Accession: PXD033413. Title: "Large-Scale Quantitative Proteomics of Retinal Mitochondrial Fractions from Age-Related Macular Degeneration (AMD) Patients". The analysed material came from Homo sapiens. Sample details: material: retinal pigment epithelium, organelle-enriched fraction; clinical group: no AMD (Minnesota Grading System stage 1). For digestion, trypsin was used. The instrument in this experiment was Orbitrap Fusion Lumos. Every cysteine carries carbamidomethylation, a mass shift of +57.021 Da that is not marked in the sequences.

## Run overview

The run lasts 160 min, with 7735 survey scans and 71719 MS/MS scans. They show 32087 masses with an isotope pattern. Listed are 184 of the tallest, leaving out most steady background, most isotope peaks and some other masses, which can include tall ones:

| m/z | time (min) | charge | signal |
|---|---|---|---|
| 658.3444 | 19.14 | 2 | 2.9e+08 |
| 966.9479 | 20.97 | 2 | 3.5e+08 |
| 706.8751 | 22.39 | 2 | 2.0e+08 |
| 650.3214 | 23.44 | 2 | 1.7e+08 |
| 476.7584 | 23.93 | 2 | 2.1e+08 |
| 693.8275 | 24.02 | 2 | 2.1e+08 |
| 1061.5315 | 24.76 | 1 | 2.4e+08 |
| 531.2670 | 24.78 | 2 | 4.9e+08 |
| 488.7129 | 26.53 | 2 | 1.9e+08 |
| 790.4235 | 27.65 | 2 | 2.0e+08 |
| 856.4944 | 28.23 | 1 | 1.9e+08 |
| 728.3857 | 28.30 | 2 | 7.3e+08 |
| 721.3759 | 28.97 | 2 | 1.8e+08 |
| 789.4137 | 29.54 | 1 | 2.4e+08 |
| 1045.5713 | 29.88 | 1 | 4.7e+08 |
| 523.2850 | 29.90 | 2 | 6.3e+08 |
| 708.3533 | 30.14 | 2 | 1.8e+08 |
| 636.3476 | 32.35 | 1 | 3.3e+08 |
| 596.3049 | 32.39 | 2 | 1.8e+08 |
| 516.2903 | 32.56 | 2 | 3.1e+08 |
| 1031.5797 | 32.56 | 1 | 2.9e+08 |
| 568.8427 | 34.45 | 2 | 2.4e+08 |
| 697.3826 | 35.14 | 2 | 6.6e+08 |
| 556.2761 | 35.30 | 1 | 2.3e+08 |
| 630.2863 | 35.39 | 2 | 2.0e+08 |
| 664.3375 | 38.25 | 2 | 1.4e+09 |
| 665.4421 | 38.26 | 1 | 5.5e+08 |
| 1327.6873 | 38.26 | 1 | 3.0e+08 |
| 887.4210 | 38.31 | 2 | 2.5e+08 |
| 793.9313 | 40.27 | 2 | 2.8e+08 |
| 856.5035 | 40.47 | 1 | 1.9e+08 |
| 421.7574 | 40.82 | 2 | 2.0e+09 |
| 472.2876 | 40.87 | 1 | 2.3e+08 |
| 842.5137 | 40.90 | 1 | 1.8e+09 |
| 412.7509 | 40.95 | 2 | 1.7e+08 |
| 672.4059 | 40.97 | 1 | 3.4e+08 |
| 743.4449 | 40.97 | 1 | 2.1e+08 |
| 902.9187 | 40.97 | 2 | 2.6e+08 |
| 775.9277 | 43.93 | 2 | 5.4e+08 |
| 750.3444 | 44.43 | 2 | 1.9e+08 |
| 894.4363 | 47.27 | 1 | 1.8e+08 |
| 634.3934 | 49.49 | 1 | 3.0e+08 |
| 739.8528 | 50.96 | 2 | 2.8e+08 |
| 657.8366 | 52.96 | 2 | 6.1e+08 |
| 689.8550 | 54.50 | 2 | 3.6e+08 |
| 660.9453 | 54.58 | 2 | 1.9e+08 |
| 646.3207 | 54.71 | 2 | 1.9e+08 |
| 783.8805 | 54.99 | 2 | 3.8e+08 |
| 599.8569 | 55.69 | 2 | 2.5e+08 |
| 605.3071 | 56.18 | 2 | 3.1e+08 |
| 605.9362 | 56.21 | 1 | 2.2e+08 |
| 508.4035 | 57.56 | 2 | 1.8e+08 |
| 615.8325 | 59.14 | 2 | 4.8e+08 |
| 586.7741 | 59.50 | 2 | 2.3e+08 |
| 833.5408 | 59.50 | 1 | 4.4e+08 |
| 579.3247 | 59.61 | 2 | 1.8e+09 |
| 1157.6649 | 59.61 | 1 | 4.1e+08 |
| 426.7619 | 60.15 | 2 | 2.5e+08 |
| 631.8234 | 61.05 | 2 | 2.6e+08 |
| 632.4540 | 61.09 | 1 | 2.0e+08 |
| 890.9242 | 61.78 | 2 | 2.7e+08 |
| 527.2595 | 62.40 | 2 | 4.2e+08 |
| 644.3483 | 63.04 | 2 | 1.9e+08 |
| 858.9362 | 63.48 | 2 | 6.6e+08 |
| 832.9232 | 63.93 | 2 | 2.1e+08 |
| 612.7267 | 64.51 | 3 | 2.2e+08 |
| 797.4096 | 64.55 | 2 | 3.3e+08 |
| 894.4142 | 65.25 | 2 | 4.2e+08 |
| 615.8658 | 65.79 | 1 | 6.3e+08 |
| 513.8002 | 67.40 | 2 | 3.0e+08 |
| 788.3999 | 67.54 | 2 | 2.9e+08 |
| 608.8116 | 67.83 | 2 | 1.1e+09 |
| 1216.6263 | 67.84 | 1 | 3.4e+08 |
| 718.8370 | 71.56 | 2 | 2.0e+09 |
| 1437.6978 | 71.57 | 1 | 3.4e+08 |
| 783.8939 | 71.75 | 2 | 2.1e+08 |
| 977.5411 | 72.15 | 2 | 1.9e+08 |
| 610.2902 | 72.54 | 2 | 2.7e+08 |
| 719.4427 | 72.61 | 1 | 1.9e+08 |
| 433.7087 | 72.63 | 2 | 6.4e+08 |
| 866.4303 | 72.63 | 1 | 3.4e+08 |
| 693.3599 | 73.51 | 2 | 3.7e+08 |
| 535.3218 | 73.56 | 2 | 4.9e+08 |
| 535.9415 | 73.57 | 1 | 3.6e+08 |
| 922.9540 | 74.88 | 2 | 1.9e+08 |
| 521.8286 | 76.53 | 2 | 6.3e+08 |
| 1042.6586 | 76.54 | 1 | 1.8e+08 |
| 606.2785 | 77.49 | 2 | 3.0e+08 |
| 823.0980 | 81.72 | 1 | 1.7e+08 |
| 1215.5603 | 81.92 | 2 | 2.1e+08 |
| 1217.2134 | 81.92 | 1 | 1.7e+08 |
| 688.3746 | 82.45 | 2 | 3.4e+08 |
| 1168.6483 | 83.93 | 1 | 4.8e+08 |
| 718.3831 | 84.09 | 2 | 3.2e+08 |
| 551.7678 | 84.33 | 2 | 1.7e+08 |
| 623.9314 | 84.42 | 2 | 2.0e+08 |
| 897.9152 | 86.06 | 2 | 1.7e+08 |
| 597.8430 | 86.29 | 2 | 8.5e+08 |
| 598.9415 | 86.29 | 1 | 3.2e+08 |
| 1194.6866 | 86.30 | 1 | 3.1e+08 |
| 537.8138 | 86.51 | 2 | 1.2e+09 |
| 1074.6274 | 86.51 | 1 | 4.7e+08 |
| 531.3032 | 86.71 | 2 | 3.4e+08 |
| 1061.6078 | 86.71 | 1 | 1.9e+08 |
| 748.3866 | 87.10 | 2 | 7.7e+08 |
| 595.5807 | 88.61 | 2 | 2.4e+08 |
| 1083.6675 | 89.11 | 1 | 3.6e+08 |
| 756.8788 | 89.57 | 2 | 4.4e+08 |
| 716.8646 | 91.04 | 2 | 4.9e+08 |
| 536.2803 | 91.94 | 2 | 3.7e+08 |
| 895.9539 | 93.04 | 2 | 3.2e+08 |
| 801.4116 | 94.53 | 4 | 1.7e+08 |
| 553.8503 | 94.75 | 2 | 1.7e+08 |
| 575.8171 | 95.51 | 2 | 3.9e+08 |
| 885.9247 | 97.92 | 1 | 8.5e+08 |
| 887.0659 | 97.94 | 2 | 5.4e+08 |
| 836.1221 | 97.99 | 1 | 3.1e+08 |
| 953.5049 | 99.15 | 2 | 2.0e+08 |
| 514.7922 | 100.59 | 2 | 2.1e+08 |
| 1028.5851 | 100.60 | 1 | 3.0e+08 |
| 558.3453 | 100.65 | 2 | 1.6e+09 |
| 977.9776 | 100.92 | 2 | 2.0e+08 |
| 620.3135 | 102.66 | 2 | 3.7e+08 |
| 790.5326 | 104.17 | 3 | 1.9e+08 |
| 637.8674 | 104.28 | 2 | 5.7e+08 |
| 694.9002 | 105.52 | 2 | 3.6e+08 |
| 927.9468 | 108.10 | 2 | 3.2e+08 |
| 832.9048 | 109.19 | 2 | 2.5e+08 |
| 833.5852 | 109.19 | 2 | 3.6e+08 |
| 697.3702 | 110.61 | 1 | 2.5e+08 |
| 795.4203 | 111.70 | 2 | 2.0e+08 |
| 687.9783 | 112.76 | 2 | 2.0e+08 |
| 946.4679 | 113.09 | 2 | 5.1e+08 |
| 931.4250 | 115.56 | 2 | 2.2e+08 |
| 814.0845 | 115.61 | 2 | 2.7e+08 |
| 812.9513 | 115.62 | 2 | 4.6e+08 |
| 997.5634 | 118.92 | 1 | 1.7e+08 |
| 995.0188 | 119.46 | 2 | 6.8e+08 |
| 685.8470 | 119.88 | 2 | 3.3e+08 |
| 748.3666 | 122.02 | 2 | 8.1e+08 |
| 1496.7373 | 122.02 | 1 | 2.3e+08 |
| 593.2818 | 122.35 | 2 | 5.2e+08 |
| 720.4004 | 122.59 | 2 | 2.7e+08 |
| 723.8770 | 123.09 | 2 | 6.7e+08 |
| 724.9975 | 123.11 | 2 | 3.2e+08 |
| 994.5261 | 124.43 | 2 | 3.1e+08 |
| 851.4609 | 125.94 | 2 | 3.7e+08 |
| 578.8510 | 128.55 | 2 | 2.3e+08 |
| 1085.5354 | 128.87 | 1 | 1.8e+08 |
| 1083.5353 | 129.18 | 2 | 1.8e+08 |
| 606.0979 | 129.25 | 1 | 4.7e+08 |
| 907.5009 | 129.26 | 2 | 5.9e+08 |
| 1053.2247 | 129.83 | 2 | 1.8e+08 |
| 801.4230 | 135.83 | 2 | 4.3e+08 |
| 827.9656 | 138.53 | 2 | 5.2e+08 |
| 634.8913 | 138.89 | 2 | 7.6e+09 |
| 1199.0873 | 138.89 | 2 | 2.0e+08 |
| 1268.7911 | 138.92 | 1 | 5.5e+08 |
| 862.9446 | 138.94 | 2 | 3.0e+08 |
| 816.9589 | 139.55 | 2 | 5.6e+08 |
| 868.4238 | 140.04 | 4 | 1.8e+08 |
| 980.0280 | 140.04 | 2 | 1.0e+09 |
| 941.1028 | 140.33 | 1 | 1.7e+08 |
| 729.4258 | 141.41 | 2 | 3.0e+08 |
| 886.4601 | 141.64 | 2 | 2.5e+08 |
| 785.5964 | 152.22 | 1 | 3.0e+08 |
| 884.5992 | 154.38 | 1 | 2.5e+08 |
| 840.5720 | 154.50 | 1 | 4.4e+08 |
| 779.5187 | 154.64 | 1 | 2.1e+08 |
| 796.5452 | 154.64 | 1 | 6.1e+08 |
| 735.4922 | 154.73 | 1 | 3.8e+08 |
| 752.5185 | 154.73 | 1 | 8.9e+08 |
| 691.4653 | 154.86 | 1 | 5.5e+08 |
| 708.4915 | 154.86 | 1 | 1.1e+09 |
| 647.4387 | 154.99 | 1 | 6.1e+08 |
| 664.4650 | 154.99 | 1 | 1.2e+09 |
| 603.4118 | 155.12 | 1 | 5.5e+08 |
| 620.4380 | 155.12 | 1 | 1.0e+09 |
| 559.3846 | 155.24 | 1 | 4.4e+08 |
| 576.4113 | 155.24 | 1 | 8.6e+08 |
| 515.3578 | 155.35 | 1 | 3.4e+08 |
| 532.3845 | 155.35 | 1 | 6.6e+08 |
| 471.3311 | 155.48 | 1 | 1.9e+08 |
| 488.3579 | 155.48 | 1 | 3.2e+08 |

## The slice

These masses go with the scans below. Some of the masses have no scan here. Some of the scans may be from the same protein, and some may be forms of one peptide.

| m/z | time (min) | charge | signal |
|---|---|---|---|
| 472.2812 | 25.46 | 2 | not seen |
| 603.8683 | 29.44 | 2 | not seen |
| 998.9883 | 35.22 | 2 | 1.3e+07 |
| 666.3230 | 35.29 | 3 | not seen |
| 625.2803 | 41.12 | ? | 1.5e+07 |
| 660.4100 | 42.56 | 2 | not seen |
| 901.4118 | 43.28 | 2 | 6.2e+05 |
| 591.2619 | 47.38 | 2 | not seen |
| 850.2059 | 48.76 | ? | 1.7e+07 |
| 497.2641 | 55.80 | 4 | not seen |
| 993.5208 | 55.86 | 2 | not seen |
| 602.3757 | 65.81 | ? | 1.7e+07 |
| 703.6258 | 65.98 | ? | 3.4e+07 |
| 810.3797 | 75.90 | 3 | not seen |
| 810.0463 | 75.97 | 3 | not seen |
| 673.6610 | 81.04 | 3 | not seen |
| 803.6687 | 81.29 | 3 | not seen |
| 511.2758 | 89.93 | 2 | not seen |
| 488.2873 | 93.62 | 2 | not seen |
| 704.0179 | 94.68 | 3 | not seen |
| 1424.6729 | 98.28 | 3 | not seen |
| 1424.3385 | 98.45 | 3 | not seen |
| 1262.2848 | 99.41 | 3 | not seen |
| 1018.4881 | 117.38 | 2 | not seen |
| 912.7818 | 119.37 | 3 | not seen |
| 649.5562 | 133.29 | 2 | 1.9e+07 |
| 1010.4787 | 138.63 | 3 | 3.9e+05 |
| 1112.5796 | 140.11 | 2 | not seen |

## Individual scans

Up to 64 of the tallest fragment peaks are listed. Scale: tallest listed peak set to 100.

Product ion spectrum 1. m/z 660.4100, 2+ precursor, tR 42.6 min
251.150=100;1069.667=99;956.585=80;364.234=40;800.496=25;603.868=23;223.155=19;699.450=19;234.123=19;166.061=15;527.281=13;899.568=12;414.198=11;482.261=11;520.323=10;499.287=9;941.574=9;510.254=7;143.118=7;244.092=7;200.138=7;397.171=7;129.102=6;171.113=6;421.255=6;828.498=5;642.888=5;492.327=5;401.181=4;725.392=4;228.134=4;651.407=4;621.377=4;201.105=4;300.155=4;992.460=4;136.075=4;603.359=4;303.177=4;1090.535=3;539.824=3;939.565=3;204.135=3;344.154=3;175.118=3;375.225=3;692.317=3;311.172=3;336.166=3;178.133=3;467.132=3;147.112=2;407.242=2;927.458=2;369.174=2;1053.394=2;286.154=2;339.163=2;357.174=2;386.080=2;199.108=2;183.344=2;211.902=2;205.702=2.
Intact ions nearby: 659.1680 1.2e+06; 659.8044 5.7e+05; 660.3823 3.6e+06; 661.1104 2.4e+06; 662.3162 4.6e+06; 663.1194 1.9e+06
Peptide call: LHLGVTPSVIRK [0.99]
Source protein: Tripeptidyl-peptidase 1 (TPP1, O14773)
Matched peaks: 129.102 = y1-H2O | 143.118 = int. LG-CO | 147.112 = y1 | 171.113 = int. LG | 199.108 = int. TP | 223.155 = a2 | 251.150 = b2 | 364.234 = b3 | 407.242 = int. HLGV | 421.255 = b4 | 492.327 = a5 | 520.323 = b5 | 603.359 = b6-H2O | 603.868 = y11^2+ | 651.407 = parent-H2O^2+ | 699.450 = y6 | 800.496 = y7 | 899.568 = y8 | 939.565 = y9-NH3 | 956.585 = y9 | 1069.667 = y10

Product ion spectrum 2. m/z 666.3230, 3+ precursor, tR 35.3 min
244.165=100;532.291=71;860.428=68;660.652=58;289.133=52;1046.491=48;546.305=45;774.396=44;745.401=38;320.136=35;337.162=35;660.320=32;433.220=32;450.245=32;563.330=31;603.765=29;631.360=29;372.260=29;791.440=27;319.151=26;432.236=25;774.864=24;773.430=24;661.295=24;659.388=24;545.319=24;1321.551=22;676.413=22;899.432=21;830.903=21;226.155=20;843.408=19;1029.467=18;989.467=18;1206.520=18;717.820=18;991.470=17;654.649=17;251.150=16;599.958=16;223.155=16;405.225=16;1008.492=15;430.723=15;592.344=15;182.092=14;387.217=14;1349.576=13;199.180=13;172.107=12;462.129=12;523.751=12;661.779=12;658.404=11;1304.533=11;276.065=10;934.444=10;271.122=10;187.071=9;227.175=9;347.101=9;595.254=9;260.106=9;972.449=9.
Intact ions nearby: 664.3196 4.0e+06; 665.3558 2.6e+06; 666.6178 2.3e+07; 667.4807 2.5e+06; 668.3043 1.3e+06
Peptide call: QAHILLDCGEDNVCKPK [0.99]
Source protein: Integrin alpha-V (ITGAV, P06756)
Matched peaks: 172.107 = a2 | 182.092 = b2-H2O | 187.071 = int. GE | 199.180 = int. IL-CO | 223.155 = int. HI-CO | 226.155 = y2-H2O | 227.175 = int. IL | 244.165 = y2 | 251.150 = int. HI | 260.106 = int. VC | 276.065 = int. DC | 289.133 = int. CK | 319.151 = b3-H2O | 320.136 = b3-NH3 | 337.162 = b3 | 347.101 = int. CGE | 372.260 = y3 | 387.217 = b7-H2O^2+ | 432.236 = b4-H2O | 433.220 = b4-NH3 | 450.245 = b4 | 462.129 = int. DCGE | 523.751 = y9^2+ | 532.291 = y4 | 545.319 = b5-H2O | 546.305 = b5-NH3 | 563.330 = b5 | 595.254 = y10-NH3^2+ | 599.958 = y15^3+ | 603.765 = y10^2+ | 631.360 = y5 | 658.404 = b6-H2O | 659.388 = b6-NH3 | 660.320 = parent-H2O^3+ | 660.652 = parent-NH3^3+ | 676.413 = b6 | 717.820 = y12^2+ | 745.401 = y6 | 773.430 = b7-H2O | 791.440 = b7 | 830.903 = y14^2+ | 843.408 = y7-NH3 | 860.428 = y7 | 899.432 = y15^2+ | 934.444 = b8-NH3 | 972.449 = y8-NH3 | 989.467 = y8 | 991.470 = b9-NH3 | 1008.492 = b9 | 1029.467 = y9-NH3 | 1046.491 = y9 | 1206.520 = y10 | 1304.533 = y11-NH3 | 1321.551 = y11 | 1349.576 = b12-NH3

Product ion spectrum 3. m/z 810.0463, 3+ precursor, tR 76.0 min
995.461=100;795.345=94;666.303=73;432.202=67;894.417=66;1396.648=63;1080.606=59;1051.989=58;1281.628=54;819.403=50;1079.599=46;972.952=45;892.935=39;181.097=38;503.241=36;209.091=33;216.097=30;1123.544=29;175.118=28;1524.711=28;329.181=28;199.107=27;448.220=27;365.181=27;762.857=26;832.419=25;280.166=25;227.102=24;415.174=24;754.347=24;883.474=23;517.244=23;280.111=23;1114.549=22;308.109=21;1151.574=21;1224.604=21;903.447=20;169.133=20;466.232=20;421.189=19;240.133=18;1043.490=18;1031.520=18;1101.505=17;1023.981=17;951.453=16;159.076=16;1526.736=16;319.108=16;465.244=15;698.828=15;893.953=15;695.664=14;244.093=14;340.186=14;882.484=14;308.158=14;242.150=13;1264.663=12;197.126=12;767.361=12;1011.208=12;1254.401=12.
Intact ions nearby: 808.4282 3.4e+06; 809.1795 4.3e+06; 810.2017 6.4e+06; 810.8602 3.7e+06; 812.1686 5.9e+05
Peptide call: EPVGTCFLQDGTKTVEYAPCR [0.99]
Source protein: Integrin alpha-V (ITGAV, P06756)
Matched peaks: 159.076 = int. GT | 169.133 = int. PV-CO | 175.118 = y1 | 197.126 = int. PV | 199.107 = a2 | 209.091 = b2-H2O | 216.097 = int. QD-CO | 227.102 = b2 | 242.150 = int. LQ | 244.093 = int. QD | 280.111 = int. CF-CO | 308.109 = int. CF | 308.158 = b3-H2O | 319.108 = int. GTC | 365.181 = b4-H2O | 415.174 = y3-NH3 | 421.189 = int. CFL | 432.202 = y3 | 466.232 = b5-H2O | 503.241 = y4 | 666.303 = y5 | 698.828 = y12^2+ | 754.347 = y13-NH3^2+ | 762.857 = y13^2+ | 795.345 = y6 | 819.403 = y14^2+ | 892.935 = y15^2+ | 894.417 = y7 | 972.952 = y16^2+ | 995.461 = y8 | 1051.989 = y18^2+ | 1101.505 = y19^2+ | 1123.544 = y9 | 1224.604 = y10 | 1281.628 = y11 | 1396.648 = y12 | 1524.711 = y13

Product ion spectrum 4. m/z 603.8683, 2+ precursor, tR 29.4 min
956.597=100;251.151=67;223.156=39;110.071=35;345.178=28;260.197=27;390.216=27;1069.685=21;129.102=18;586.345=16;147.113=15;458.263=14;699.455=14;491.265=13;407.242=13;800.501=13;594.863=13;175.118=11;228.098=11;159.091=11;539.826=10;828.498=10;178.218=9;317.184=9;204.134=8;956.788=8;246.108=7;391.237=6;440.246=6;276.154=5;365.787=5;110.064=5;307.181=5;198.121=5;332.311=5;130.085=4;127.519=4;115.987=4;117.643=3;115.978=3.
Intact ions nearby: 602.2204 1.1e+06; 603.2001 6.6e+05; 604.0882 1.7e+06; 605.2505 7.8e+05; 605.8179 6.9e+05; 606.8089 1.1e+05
Compared with scan 1, the neutral mass is about 113.08 Da lighter. The peaks in common include that scan's y1, y6, y7, y9 and y10. Moved by the same mass: that scan's b3 to 251.151 (b2 here), b5 to 407.242 (b4 here).
Peptide call: HLGVTPSVIRK [0.99]
Source protein: Tripeptidyl-peptidase 1 (TPP1, O14773)
Matched peaks: 110.071 = immonium H | 129.102 = y1-H2O | 130.085 = y1-NH3 | 147.113 = y1 | 223.156 = a2 | 251.151 = b2 | 407.242 = b4 | 594.863 = parent-H2O^2+ | 699.455 = y6 | 800.501 = y7 | 956.597 = y9 | 1069.685 = y10

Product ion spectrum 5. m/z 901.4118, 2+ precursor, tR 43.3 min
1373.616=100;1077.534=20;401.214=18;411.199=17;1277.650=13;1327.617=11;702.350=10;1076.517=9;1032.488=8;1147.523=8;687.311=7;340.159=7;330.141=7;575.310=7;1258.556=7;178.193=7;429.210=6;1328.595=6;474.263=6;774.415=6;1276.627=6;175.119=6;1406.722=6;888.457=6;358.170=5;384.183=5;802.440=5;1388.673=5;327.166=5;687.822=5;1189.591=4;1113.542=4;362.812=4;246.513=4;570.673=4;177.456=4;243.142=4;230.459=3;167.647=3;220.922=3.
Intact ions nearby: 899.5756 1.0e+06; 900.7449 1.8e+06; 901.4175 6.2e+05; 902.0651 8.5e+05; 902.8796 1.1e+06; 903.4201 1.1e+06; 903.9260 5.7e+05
Peptide call: no confident match

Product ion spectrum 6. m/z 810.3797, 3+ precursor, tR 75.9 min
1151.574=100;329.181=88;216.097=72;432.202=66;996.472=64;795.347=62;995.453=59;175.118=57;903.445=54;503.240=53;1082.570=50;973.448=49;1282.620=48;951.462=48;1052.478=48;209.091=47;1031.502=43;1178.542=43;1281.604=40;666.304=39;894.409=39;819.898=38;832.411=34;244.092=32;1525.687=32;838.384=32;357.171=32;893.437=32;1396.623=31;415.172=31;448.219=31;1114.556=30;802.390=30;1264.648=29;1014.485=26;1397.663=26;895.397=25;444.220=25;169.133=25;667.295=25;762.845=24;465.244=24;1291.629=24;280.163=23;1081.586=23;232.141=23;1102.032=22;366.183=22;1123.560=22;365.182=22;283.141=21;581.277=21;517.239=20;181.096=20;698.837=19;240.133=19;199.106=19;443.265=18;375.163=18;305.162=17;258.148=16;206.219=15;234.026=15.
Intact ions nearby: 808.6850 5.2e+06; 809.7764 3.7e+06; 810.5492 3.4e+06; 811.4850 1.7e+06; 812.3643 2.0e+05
Compared with scan 3, the neutral mass is about 1.00 Da heavier. Shared peaks include that scan's y4, y5, y6, y7, y8, y9, y11 and y12^2+. Shifted by that mass, divided by the ion's charge: scan 3's y13 to 1525.687, y14^2+ to 819.898, y15^2+ to 893.437, y16^2+ to 973.448, y18^2+ to 1052.478.
Peptide call: EPVGTCFLQ[Deamidated]DGTKTVEYAPCR [0.75]; alternatively EPVGTCFLQDGTKTVEYAPCR selected as M+1 [0.15]
Either deamidation, or the instrument picked a heavier isotope.
Source protein: Integrin alpha-V (ITGAV, P06756)
Matched peaks under the best match: 175.118 = y1 | 199.106 = a2 | 209.091 = b2-H2O | 365.182 = b4-H2O | 415.172 = y3-NH3 | 432.202 = y3 | 503.240 = y4 | 666.304 = y5 | 698.837 = y12^2+ | 795.347 = y6 | 819.898 = y14^2+ | 893.437 = y15^2+ | 894.409 = y7 | 973.448 = y16^2+ | 995.453 = y8 | 1052.478 = y18^2+ | 1102.032 = y19^2+ | 1123.560 = y9 | 1281.604 = y11 | 1525.687 = y13

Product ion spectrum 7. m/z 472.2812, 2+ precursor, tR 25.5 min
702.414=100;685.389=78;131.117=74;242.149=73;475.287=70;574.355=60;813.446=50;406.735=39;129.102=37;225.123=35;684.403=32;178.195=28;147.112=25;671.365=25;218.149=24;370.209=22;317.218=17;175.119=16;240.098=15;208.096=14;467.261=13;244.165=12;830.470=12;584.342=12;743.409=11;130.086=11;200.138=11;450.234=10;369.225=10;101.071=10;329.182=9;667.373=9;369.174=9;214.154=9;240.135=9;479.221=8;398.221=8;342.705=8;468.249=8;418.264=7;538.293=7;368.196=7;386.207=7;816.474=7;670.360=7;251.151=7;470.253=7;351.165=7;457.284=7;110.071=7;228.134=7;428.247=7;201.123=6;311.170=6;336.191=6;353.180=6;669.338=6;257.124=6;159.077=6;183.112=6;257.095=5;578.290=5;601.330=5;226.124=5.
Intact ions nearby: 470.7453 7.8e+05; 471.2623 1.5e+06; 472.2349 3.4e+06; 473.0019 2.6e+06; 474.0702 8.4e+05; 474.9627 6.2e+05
Peptide call: LQQVGTVAK [0.99]
Source protein: Mitochondrial amidoxime reducing component 2 (MTARC2, Q969Z3)
Matched peaks: 101.071 = immonium Q | 129.102 = y1-H2O | 130.086 = y1-NH3 | 147.112 = y1 | 159.077 = int. GT | 200.138 = y2-H2O | 201.123 = y2-NH3 | 214.154 = a2 | 218.149 = y2 | 225.123 = b2-NH3 | 226.124 = b2-NH3 isotope | 228.134 = int. QV | 242.149 = b2 | 257.124 = int. QQ | 317.218 = y3 | 329.182 = int. GTVA | 342.705 = y7-H2O^2+ | 353.180 = b3-NH3 | 370.209 = b3 | 406.735 = y8-H2O^2+ | 418.264 = y4 | 475.287 = y5 | 574.355 = y6 | 684.403 = y7-H2O | 685.389 = y7-NH3 | 702.414 = y7 | 813.446 = y8-NH3 | 830.470 = y8

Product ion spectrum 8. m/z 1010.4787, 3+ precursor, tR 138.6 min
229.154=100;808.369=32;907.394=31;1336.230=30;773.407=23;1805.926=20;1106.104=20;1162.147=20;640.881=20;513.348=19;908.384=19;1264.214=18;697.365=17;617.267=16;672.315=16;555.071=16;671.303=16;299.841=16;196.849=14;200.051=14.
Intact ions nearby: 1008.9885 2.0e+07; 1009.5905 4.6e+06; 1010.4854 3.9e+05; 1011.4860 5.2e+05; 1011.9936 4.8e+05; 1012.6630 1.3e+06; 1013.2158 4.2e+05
Peptide call: NRGDLDHPNLAEYTGCPPLAITCSFPL selected as M+1 [0.60]
Source protein: Neuferricin (CYB5D2, Q8WUJ1), if the peptide is right
Matched peaks: 229.154 = y2 | 671.303 = b6 | 808.369 = b7 | 907.394 = b16^2+

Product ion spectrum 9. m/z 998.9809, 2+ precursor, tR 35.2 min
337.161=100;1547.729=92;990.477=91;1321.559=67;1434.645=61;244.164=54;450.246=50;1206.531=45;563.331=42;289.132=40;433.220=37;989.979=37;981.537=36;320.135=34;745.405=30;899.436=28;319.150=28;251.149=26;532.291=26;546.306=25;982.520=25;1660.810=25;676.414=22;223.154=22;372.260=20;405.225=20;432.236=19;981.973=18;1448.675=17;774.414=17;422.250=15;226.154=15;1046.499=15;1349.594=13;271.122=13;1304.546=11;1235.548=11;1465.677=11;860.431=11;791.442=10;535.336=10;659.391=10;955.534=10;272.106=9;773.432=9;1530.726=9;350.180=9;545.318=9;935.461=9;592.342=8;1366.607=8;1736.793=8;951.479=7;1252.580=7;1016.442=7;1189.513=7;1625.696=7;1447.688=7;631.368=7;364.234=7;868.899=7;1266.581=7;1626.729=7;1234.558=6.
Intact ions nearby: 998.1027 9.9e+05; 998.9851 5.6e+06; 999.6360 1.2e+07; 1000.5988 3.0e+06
The same neutral mass as scan 2, in a different charge state and at about the same time. Shared peaks include scan 2's y4, y5, y6, y7, y9, y10, y11 and y15^2+.
Peptide call: QAHILLDCGEDNVCKPK [0.99]
Source protein: Integrin alpha-V (ITGAV, P06756)
Matched peaks: 223.154 = int. HI-CO | 226.154 = y2-H2O | 244.164 = y2 | 251.149 = int. HI | 289.132 = int. CK | 319.150 = b3-H2O | 320.135 = b3-NH3 | 337.161 = b3 | 364.234 = int. HIL | 372.260 = y3 | 422.250 = a4 | 432.236 = b4-H2O | 433.220 = b4-NH3 | 450.246 = b4 | 532.291 = y4 | 535.336 = a5 | 545.318 = b5-H2O | 546.306 = b5-NH3 | 563.331 = b5 | 631.368 = y5 | 659.391 = b6-NH3 | 676.414 = b6 | 745.405 = y6 | 773.432 = b7-H2O | 774.414 = b7-NH3 | 791.442 = b7 | 860.431 = y7 | 868.899 = b15-NH3^2+ | 899.436 = y15^2+ | 951.479 = b8 | 989.979 = parent-H2O^2+ | 990.477 = parent-NH3^2+ | 1046.499 = y9 | 1189.513 = y10-NH3 | 1206.531 = y10 | 1234.558 = b11-H2O | 1235.548 = b11-NH3 | 1252.580 = b11 | 1304.546 = y11-NH3 | 1321.559 = y11 | 1349.594 = b12-NH3 | 1366.607 = b12 | 1434.645 = y12 | 1447.688 = b13-H2O | 1448.675 = b13-NH3 | 1465.677 = b13 | 1547.729 = y13 | 1625.696 = b14 | 1660.810 = y14 | 1736.793 = b15-NH3

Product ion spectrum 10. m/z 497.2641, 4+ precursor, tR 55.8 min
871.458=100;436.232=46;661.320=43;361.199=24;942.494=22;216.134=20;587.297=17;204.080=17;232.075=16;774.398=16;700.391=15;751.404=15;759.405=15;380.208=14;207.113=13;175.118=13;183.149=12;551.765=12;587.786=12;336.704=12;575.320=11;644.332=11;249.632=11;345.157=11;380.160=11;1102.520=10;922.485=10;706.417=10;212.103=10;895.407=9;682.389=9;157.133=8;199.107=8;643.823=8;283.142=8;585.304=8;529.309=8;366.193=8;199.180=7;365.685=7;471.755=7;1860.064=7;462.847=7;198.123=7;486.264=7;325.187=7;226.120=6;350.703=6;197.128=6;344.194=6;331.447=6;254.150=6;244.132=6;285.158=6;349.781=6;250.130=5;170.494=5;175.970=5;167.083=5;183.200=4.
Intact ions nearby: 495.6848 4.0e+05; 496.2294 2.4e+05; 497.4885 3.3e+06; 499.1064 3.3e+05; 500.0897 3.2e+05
Peptide call: SKQDKILACAPLYHWR [0.99]
Source protein: Integrin alpha-V (ITGAV, P06756)
Matched peaks: 175.118 = y1 | 198.123 = b2-H2O | 199.107 = b2-NH3 | 204.080 = int. AC-CO | 216.134 = b2 | 232.075 = int. AC | 249.632 = y3^2+ | 285.158 = b5-H2O^2+ | 344.194 = b3 | 345.157 = int. LAC | 350.703 = b6^2+ | 361.199 = y2 | 436.232 = y6^2+ | 471.755 = y7^2+ | 551.765 = y8^2+ | 643.823 = y10^2+ | 661.320 = y4 | 682.389 = b6-H2O | 700.391 = b6 | 774.398 = y5 | 871.458 = y6 | 942.494 = y7 | 1102.520 = y8

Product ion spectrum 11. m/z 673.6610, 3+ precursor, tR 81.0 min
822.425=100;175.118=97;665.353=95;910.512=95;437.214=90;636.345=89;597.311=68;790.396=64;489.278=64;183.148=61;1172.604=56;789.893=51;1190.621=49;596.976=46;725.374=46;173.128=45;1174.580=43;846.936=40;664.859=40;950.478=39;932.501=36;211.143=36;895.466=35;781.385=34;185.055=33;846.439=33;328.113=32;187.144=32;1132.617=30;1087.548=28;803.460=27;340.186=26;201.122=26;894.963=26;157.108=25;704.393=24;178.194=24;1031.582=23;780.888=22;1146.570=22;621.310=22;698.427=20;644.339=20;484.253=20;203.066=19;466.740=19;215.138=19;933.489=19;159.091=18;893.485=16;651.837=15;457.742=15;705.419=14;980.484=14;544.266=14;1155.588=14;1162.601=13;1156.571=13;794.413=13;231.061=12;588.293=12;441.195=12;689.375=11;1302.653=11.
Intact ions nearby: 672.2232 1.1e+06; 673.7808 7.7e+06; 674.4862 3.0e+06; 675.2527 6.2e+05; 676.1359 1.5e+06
Peptide call: DDPLEFKSHQWFGASVR [0.99]
Source protein: Integrin alpha-V (ITGAV, P06756)
Matched peaks: 157.108 = y1-H2O | 159.091 = immonium W | 175.118 = y1 | 203.066 = a2 | 231.061 = b2 | 328.113 = b3 | 340.186 = int. PLE | 441.195 = b4 | 466.740 = y8-H2O^2+ | 489.278 = y5 | 544.266 = y9^2+ | 596.976 = y15^3+ | 597.311 = y15^3+ isotope | 636.345 = y6 | 651.837 = y11^2+ | 725.374 = y12^2+ | 780.888 = y13-H2O^2+ | 781.385 = y13-NH3^2+ | 789.893 = y13^2+ | 790.396 = y13^2+ isotope | 822.425 = y7 | 846.439 = y14^2+ | 846.936 = y14^2+ isotope | 894.963 = y15^2+ | 895.466 = y15^2+ isotope | 950.478 = y8 | 1087.548 = y9 | 1156.571 = y10-H2O | 1174.580 = y10 | 1302.653 = y11

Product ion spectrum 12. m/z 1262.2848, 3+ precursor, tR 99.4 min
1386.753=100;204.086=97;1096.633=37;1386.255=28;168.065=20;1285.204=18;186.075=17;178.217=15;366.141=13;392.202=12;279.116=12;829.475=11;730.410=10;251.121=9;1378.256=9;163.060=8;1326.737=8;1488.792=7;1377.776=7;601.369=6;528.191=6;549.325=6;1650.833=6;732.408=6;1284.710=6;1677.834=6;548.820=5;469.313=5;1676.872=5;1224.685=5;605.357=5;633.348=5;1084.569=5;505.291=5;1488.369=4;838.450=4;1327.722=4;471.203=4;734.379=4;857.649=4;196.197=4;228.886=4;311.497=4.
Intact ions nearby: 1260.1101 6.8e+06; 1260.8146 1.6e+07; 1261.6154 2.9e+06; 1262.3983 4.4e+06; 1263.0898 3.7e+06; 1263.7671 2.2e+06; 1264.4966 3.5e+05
Peptide call: MFLLVGAPKAN[Glycan:HexNAc2Hex5]TTQPGIVEGGQVLK [0.90]
Source protein: Integrin alpha-V (ITGAV, P06756)
Matched peaks: 168.065 = oxonium HexNAc-2H2O | 186.075 = oxonium HexNAc-H2O | 204.086 = oxonium HexNAc | 251.121 = a2 | 279.116 = b2 | 366.141 = oxonium HexHexNAc | 392.202 = b3 | 469.313 = y4-H2O | 505.291 = b4 | 528.191 = oxonium Hex2HexNAc | 548.820 = y11^2+ | 549.325 = y11^2+ isotope | 601.369 = y6 | 730.410 = y7 | 732.408 = b7 | 829.475 = b8 | 1096.633 = y11 | 1224.685 = y12 | 1284.710 = Y0^2+ | 1326.737 = b13-H2O | 1327.722 = b13-NH3 | 1386.255 = Y1^2+

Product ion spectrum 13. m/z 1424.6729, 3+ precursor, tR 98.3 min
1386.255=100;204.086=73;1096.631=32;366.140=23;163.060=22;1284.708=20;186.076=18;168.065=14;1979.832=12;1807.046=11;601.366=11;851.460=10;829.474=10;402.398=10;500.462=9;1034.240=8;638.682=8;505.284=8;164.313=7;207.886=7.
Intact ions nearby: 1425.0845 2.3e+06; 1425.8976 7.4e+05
Peptide call: no peptide assigned

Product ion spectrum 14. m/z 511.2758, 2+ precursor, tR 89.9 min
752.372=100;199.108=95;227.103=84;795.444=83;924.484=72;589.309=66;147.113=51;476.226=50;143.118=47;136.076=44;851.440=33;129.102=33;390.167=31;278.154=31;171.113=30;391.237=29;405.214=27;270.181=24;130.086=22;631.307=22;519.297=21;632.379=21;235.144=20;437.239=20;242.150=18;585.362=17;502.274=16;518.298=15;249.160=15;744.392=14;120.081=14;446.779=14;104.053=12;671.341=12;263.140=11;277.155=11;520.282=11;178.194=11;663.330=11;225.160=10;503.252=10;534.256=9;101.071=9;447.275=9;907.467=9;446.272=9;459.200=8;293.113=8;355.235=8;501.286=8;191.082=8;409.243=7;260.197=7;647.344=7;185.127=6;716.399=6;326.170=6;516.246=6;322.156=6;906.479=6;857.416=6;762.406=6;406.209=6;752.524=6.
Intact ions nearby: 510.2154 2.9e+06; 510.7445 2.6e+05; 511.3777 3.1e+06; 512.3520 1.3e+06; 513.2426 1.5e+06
Peptide call: GIVYIFN[Ammonia-loss]GR [0.70]
Source protein: Integrin alpha-V (ITGAV, P06756), if the peptide is right
Matched peaks: 120.081 = immonium F | 136.076 = immonium Y | 143.118 = a2 | 171.113 = b2 | 270.181 = b3 | 459.200 = y4-NH3 | 476.226 = y4 | 502.274 = parent-H2O^2+ | 589.309 = y5 | 752.372 = y6 | 851.440 = y7

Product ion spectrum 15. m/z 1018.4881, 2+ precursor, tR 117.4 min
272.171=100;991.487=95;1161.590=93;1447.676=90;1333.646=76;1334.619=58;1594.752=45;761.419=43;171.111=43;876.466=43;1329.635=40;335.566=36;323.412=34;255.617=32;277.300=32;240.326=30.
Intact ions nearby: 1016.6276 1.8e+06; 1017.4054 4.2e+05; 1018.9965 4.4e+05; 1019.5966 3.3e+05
Peptide call: VAVGDFNGDGIDDFVSGVPR [0.90]
Source protein: Integrin alpha-V (ITGAV, P06756)
Matched peaks: 171.111 = b2 | 272.171 = y2 | 761.419 = y7 | 876.466 = y8 | 991.487 = y9 | 1161.590 = y11 | 1333.646 = y13 | 1447.676 = y14 | 1594.752 = y15

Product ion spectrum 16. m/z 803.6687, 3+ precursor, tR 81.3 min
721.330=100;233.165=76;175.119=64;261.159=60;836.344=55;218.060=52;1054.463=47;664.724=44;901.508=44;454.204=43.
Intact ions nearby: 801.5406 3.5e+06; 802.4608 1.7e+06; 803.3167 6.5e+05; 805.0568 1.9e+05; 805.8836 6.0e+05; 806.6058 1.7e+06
Peptide call: GCEPSCLTYGQTFADGTDLCR selected as M+1 [0.90]
Source protein: Retbindin (RTBDN, Q9BSG5)
Matched peaks: 175.119 = y1 | 218.060 = b2 | 454.204 = y8^2+ | 721.330 = y6 | 836.344 = y7 | 1054.463 = y9

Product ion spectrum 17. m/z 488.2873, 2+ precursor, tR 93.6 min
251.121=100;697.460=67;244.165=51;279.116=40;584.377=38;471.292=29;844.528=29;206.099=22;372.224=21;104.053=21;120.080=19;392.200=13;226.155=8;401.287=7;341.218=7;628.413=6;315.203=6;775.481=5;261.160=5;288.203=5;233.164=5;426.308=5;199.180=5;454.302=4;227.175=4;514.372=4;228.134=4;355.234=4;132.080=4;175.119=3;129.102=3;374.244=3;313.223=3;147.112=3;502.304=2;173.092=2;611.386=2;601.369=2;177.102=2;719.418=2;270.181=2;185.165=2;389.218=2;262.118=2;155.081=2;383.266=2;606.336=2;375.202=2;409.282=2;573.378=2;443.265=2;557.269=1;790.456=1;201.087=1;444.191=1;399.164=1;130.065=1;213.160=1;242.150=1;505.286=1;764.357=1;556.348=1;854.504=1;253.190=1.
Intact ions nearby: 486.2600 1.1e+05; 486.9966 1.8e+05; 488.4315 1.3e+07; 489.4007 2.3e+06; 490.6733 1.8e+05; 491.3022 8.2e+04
Peptide call: MFLLVGAPK [0.99]
Source protein: Integrin alpha-V (ITGAV, P06756)
Matched peaks: 104.053 = immonium M | 120.080 = immonium F | 129.102 = y1-H2O | 147.112 = y1 | 185.165 = int. LV-CO | 199.180 = int. LL-CO | 213.160 = int. LV | 226.155 = y2-H2O | 227.175 = int. LL | 228.134 = int. VGA | 233.164 = int. FL-CO | 244.165 = y2 | 251.121 = a2 | 261.160 = int. FL | 270.181 = int. LVG | 279.116 = b2 | 315.203 = y3 | 341.218 = int. LVGA | 372.224 = y4 | 374.244 = int. FLL | 383.266 = int. LLVG | 392.200 = b3 | 471.292 = y5 | 505.286 = b4 | 584.377 = y6 | 697.460 = y7 | 844.528 = y8

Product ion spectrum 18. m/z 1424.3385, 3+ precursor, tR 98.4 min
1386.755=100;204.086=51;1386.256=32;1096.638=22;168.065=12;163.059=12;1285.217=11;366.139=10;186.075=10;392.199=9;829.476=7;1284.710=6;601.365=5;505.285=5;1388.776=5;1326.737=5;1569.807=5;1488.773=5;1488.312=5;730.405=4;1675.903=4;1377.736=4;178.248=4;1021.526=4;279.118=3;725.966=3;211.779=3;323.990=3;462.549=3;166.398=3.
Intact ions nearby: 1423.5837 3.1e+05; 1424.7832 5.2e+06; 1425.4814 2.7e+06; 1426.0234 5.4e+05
Peptide call: MFLLVGAPKAN[Glycan:HexNAc2Hex8]TTQPGIVEGGQVLK [0.90]
Source protein: Integrin alpha-V (ITGAV, P06756)
Matched peaks: 168.065 = oxonium HexNAc-2H2O | 186.075 = oxonium HexNAc-H2O | 204.086 = oxonium HexNAc | 279.118 = b2 | 366.139 = oxonium HexHexNAc | 392.199 = b3 | 505.285 = b4 | 601.365 = y6 | 730.405 = y7 | 829.476 = b8 | 1096.638 = y11 | 1284.710 = Y0^2+ | 1285.217 = Y0^2+ isotope | 1326.737 = b13-H2O | 1386.256 = Y1^2+ | 1386.755 = Y1^2+ isotope

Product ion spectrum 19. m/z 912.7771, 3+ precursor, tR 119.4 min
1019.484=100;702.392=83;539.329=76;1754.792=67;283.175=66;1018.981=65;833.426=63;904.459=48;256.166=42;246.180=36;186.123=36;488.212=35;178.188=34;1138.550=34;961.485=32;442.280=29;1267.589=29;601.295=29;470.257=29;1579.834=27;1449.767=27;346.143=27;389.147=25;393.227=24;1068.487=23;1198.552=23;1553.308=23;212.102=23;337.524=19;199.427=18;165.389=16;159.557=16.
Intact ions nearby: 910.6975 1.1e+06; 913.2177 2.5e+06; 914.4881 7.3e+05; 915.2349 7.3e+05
Peptide call: AAIVDMVPGKPMCVESFSDYPPLGR [0.90]
Source protein: Elongation factor 1-alpha 1 (EEF1A1, P68104) (or a close relative)
Matched peaks: 186.123 = int. GK | 256.166 = b3 | 283.175 = int. PGK | 346.143 = int. VDM | 389.147 = int. CVE | 442.280 = y4 | 470.257 = b5 | 539.329 = y5 | 601.295 = b6 | 702.392 = y6 | 904.459 = y8 | 1018.981 = y18^2+ | 1019.484 = y18^2+ isotope | 1138.550 = y10 | 1267.589 = y11 | 1754.792 = y15

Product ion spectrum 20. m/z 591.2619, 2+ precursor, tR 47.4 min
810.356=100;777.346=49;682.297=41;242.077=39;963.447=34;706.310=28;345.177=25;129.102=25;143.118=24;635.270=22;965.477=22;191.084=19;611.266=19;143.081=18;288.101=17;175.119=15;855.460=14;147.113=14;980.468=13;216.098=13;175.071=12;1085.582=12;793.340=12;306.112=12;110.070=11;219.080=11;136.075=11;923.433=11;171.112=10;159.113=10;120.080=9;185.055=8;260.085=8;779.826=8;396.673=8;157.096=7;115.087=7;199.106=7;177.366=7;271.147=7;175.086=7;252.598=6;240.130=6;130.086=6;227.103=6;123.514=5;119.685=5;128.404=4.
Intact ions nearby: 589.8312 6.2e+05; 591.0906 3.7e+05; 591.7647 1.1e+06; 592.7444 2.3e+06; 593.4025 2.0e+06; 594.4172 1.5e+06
Peptide call: SMSVAAGCWGR [0.99]
Source protein: Membrane-associated phosphatidylinositol transfer protein 2 (PITPNM2, Q9BZ72)
Matched peaks: 175.119 = y1 | 191.084 = a2 | 219.080 = b2 | 288.101 = b3-H2O | 306.112 = b3 | 635.270 = y5 | 706.310 = y6 | 777.346 = y7 | 963.447 = y9

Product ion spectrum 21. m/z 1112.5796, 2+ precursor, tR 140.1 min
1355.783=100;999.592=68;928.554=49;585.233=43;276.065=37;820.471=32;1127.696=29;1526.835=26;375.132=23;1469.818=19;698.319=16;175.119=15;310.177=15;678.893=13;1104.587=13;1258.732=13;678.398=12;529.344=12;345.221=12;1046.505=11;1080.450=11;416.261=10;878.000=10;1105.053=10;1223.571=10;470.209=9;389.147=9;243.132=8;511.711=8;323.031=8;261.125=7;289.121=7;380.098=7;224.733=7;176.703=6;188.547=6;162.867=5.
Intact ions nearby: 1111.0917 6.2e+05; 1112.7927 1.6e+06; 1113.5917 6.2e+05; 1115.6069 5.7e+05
Peptide call: [Gln->pyro-Glu]-QVVCDLGNPMKAGTQLLAGLR [0.99]
Source protein: Integrin alpha-V (ITGAV, P06756)
Matched peaks: 175.119 = y1 | 276.065 = int. CD | 310.177 = b3 | 345.221 = y3 | 375.132 = int. VCD | 389.147 = int. CDL | 416.261 = y4 | 470.209 = b4 | 529.344 = y5 | 585.233 = b5 | 678.398 = y13^2+ | 678.893 = y13^2+ isotope | 698.319 = b6 | 820.471 = y16^2+ | 928.554 = y9 | 999.592 = y10 | 1080.450 = b10-NH3 | 1127.696 = y11 | 1258.732 = y12 | 1355.783 = y13 | 1469.818 = y14 | 1526.835 = y15

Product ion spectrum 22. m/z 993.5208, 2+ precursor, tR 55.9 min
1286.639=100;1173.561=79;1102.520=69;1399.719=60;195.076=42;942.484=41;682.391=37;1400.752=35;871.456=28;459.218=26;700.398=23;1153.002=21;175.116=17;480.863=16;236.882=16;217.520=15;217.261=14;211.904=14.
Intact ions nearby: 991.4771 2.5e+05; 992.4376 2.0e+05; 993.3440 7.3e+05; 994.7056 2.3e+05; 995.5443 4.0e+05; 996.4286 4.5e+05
The same neutral mass as scan 10, in a different charge state and at about the same time. The peaks in common include that scan's b6, y1, y6, y7 and y8.
Peptide call: SKQDKILACAPLYHWR [0.99]
Source protein: Integrin alpha-V (ITGAV, P06756)
Matched peaks: 175.116 = y1 | 459.218 = b4 | 682.391 = b6-H2O | 700.398 = b6 | 871.456 = y6 | 942.484 = y7 | 1102.520 = y8 | 1173.561 = y9 | 1286.639 = y10 | 1399.719 = y11

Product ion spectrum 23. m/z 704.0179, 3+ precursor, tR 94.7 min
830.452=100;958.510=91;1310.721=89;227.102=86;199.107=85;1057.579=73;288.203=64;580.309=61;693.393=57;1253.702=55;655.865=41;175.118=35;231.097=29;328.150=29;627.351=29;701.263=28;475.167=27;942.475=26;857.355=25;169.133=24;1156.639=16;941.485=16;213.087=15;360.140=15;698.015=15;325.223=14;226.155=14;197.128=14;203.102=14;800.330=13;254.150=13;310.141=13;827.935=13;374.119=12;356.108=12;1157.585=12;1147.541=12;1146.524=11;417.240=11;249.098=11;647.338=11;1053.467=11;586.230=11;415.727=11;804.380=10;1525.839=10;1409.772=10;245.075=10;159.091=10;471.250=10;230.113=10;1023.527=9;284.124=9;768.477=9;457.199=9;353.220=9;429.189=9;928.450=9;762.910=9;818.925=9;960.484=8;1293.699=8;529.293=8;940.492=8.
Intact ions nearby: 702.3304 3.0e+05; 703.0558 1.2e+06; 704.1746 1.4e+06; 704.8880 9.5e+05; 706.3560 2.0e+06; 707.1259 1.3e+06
Peptide call: PETEEDVGPVVQHIYELR [0.99]
Source protein: Integrin alpha-V (ITGAV, P06756)
Matched peaks: 169.133 = int. PV-CO | 175.118 = y1 | 197.128 = int. PV | 199.107 = a2 | 203.102 = int. ET-CO | 213.087 = int. ET-H2O | 227.102 = b2 | 231.097 = int. ET | 245.075 = int. ED | 254.150 = int. VGP | 288.203 = y2 | 310.141 = b3-H2O | 328.150 = b3 | 353.220 = int. VGPV | 356.108 = int. EED-H2O | 360.140 = int. ETE | 374.119 = int. EED | 415.727 = y6^2+ | 417.240 = y3 | 457.199 = b4 | 471.250 = y7-NH3^2+ | 475.167 = int. TEED | 529.293 = y8^2+ | 580.309 = y4 | 586.230 = b5 | 627.351 = y10^2+ | 655.865 = y11^2+ | 693.393 = y5 | 698.015 = parent-H2O^3+ | 701.263 = b6 | 762.910 = y13^2+ | 800.330 = b7 | 818.925 = y14-NH3^2+ | 830.452 = y6 | 857.355 = b8 | 940.492 = y7-H2O | 941.485 = y7-NH3 | 942.475 = y16^2+ | 958.510 = y7 | 1053.467 = b10 | 1057.579 = y8 | 1156.639 = y9 | 1253.702 = y10 | 1293.699 = y11-NH3 | 1310.721 = y11 | 1409.772 = y12

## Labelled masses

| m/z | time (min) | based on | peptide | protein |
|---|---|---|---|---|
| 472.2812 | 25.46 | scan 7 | LQQVGTVAK | MTARC2 |
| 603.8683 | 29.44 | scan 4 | HLGVTPSVIRK | TPP1 |
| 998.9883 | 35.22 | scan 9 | QAHILLDCGEDNVCKPK | ITGAV |
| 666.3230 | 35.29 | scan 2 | QAHILLDCGEDNVCKPK | ITGAV |
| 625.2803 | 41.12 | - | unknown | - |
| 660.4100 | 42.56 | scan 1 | LHLGVTPSVIRK | TPP1 |
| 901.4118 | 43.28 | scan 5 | unknown | - |
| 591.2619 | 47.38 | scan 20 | SMSVAAGCWGR | PITPNM2 |
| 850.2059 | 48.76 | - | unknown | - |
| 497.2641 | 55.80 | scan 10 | SKQDKILACAPLYHWR | ITGAV |
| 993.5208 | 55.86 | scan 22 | SKQDKILACAPLYHWR | ITGAV |
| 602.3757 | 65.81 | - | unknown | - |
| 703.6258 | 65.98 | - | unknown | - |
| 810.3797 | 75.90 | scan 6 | EPVGTCFLQ[Deamidated]DGTKTVEYAPCR (uncertain) | ITGAV |
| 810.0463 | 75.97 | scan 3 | EPVGTCFLQDGTKTVEYAPCR | ITGAV |
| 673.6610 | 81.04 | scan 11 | DDPLEFKSHQWFGASVR | ITGAV |
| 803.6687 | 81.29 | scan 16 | GCEPSCLTYGQTFADGTDLCR selected as M+1 | RTBDN |
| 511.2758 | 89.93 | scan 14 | GIVYIFN[Ammonia-loss]GR (uncertain) | ITGAV, if the peptide is right |
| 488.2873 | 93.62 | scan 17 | MFLLVGAPK | ITGAV |
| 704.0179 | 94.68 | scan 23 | PETEEDVGPVVQHIYELR | ITGAV |
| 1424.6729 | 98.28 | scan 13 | unknown | - |
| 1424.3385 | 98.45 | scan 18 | MFLLVGAPKAN[Glycan:HexNAc2Hex8]TTQPGIVEGGQVLK | ITGAV |
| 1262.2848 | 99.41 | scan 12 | MFLLVGAPKAN[Glycan:HexNAc2Hex5]TTQPGIVEGGQVLK | ITGAV |
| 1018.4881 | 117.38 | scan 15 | VAVGDFNGDGIDDFVSGVPR | ITGAV |
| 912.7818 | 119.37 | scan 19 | AAIVDMVPGKPMCVESFSDYPPLGR | EEF1A1 (or a close relative) |
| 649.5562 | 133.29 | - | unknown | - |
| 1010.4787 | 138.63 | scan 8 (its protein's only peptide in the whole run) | NRGDLDHPNLAEYTGCPPLAITCSFPL selected as M+1 (uncertain) | CYB5D2, if the peptide is right (rests on one peptide) |
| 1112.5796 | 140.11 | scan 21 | [Gln->pyro-Glu]-QVVCDLGNPMKAGTQLLAGLR | ITGAV |

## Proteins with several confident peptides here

- Scans 1 and 4: 2 peptides of Tripeptidyl-peptidase 1 (TPP1, O14773). These scans cover residues 196-207 of its 563 residues.
- Scans 2, 3, 6, 9, 10, 11, 12, 15, 17, 18, 21, 22 and 23: 9 peptides of Integrin alpha-V (ITGAV, P06756). These scans cover residues 64-88, 113-145, 153-173, 256-275, 619-635, 708-728 and 796-813 of its 1048 residues. Scan 14 may belong here too.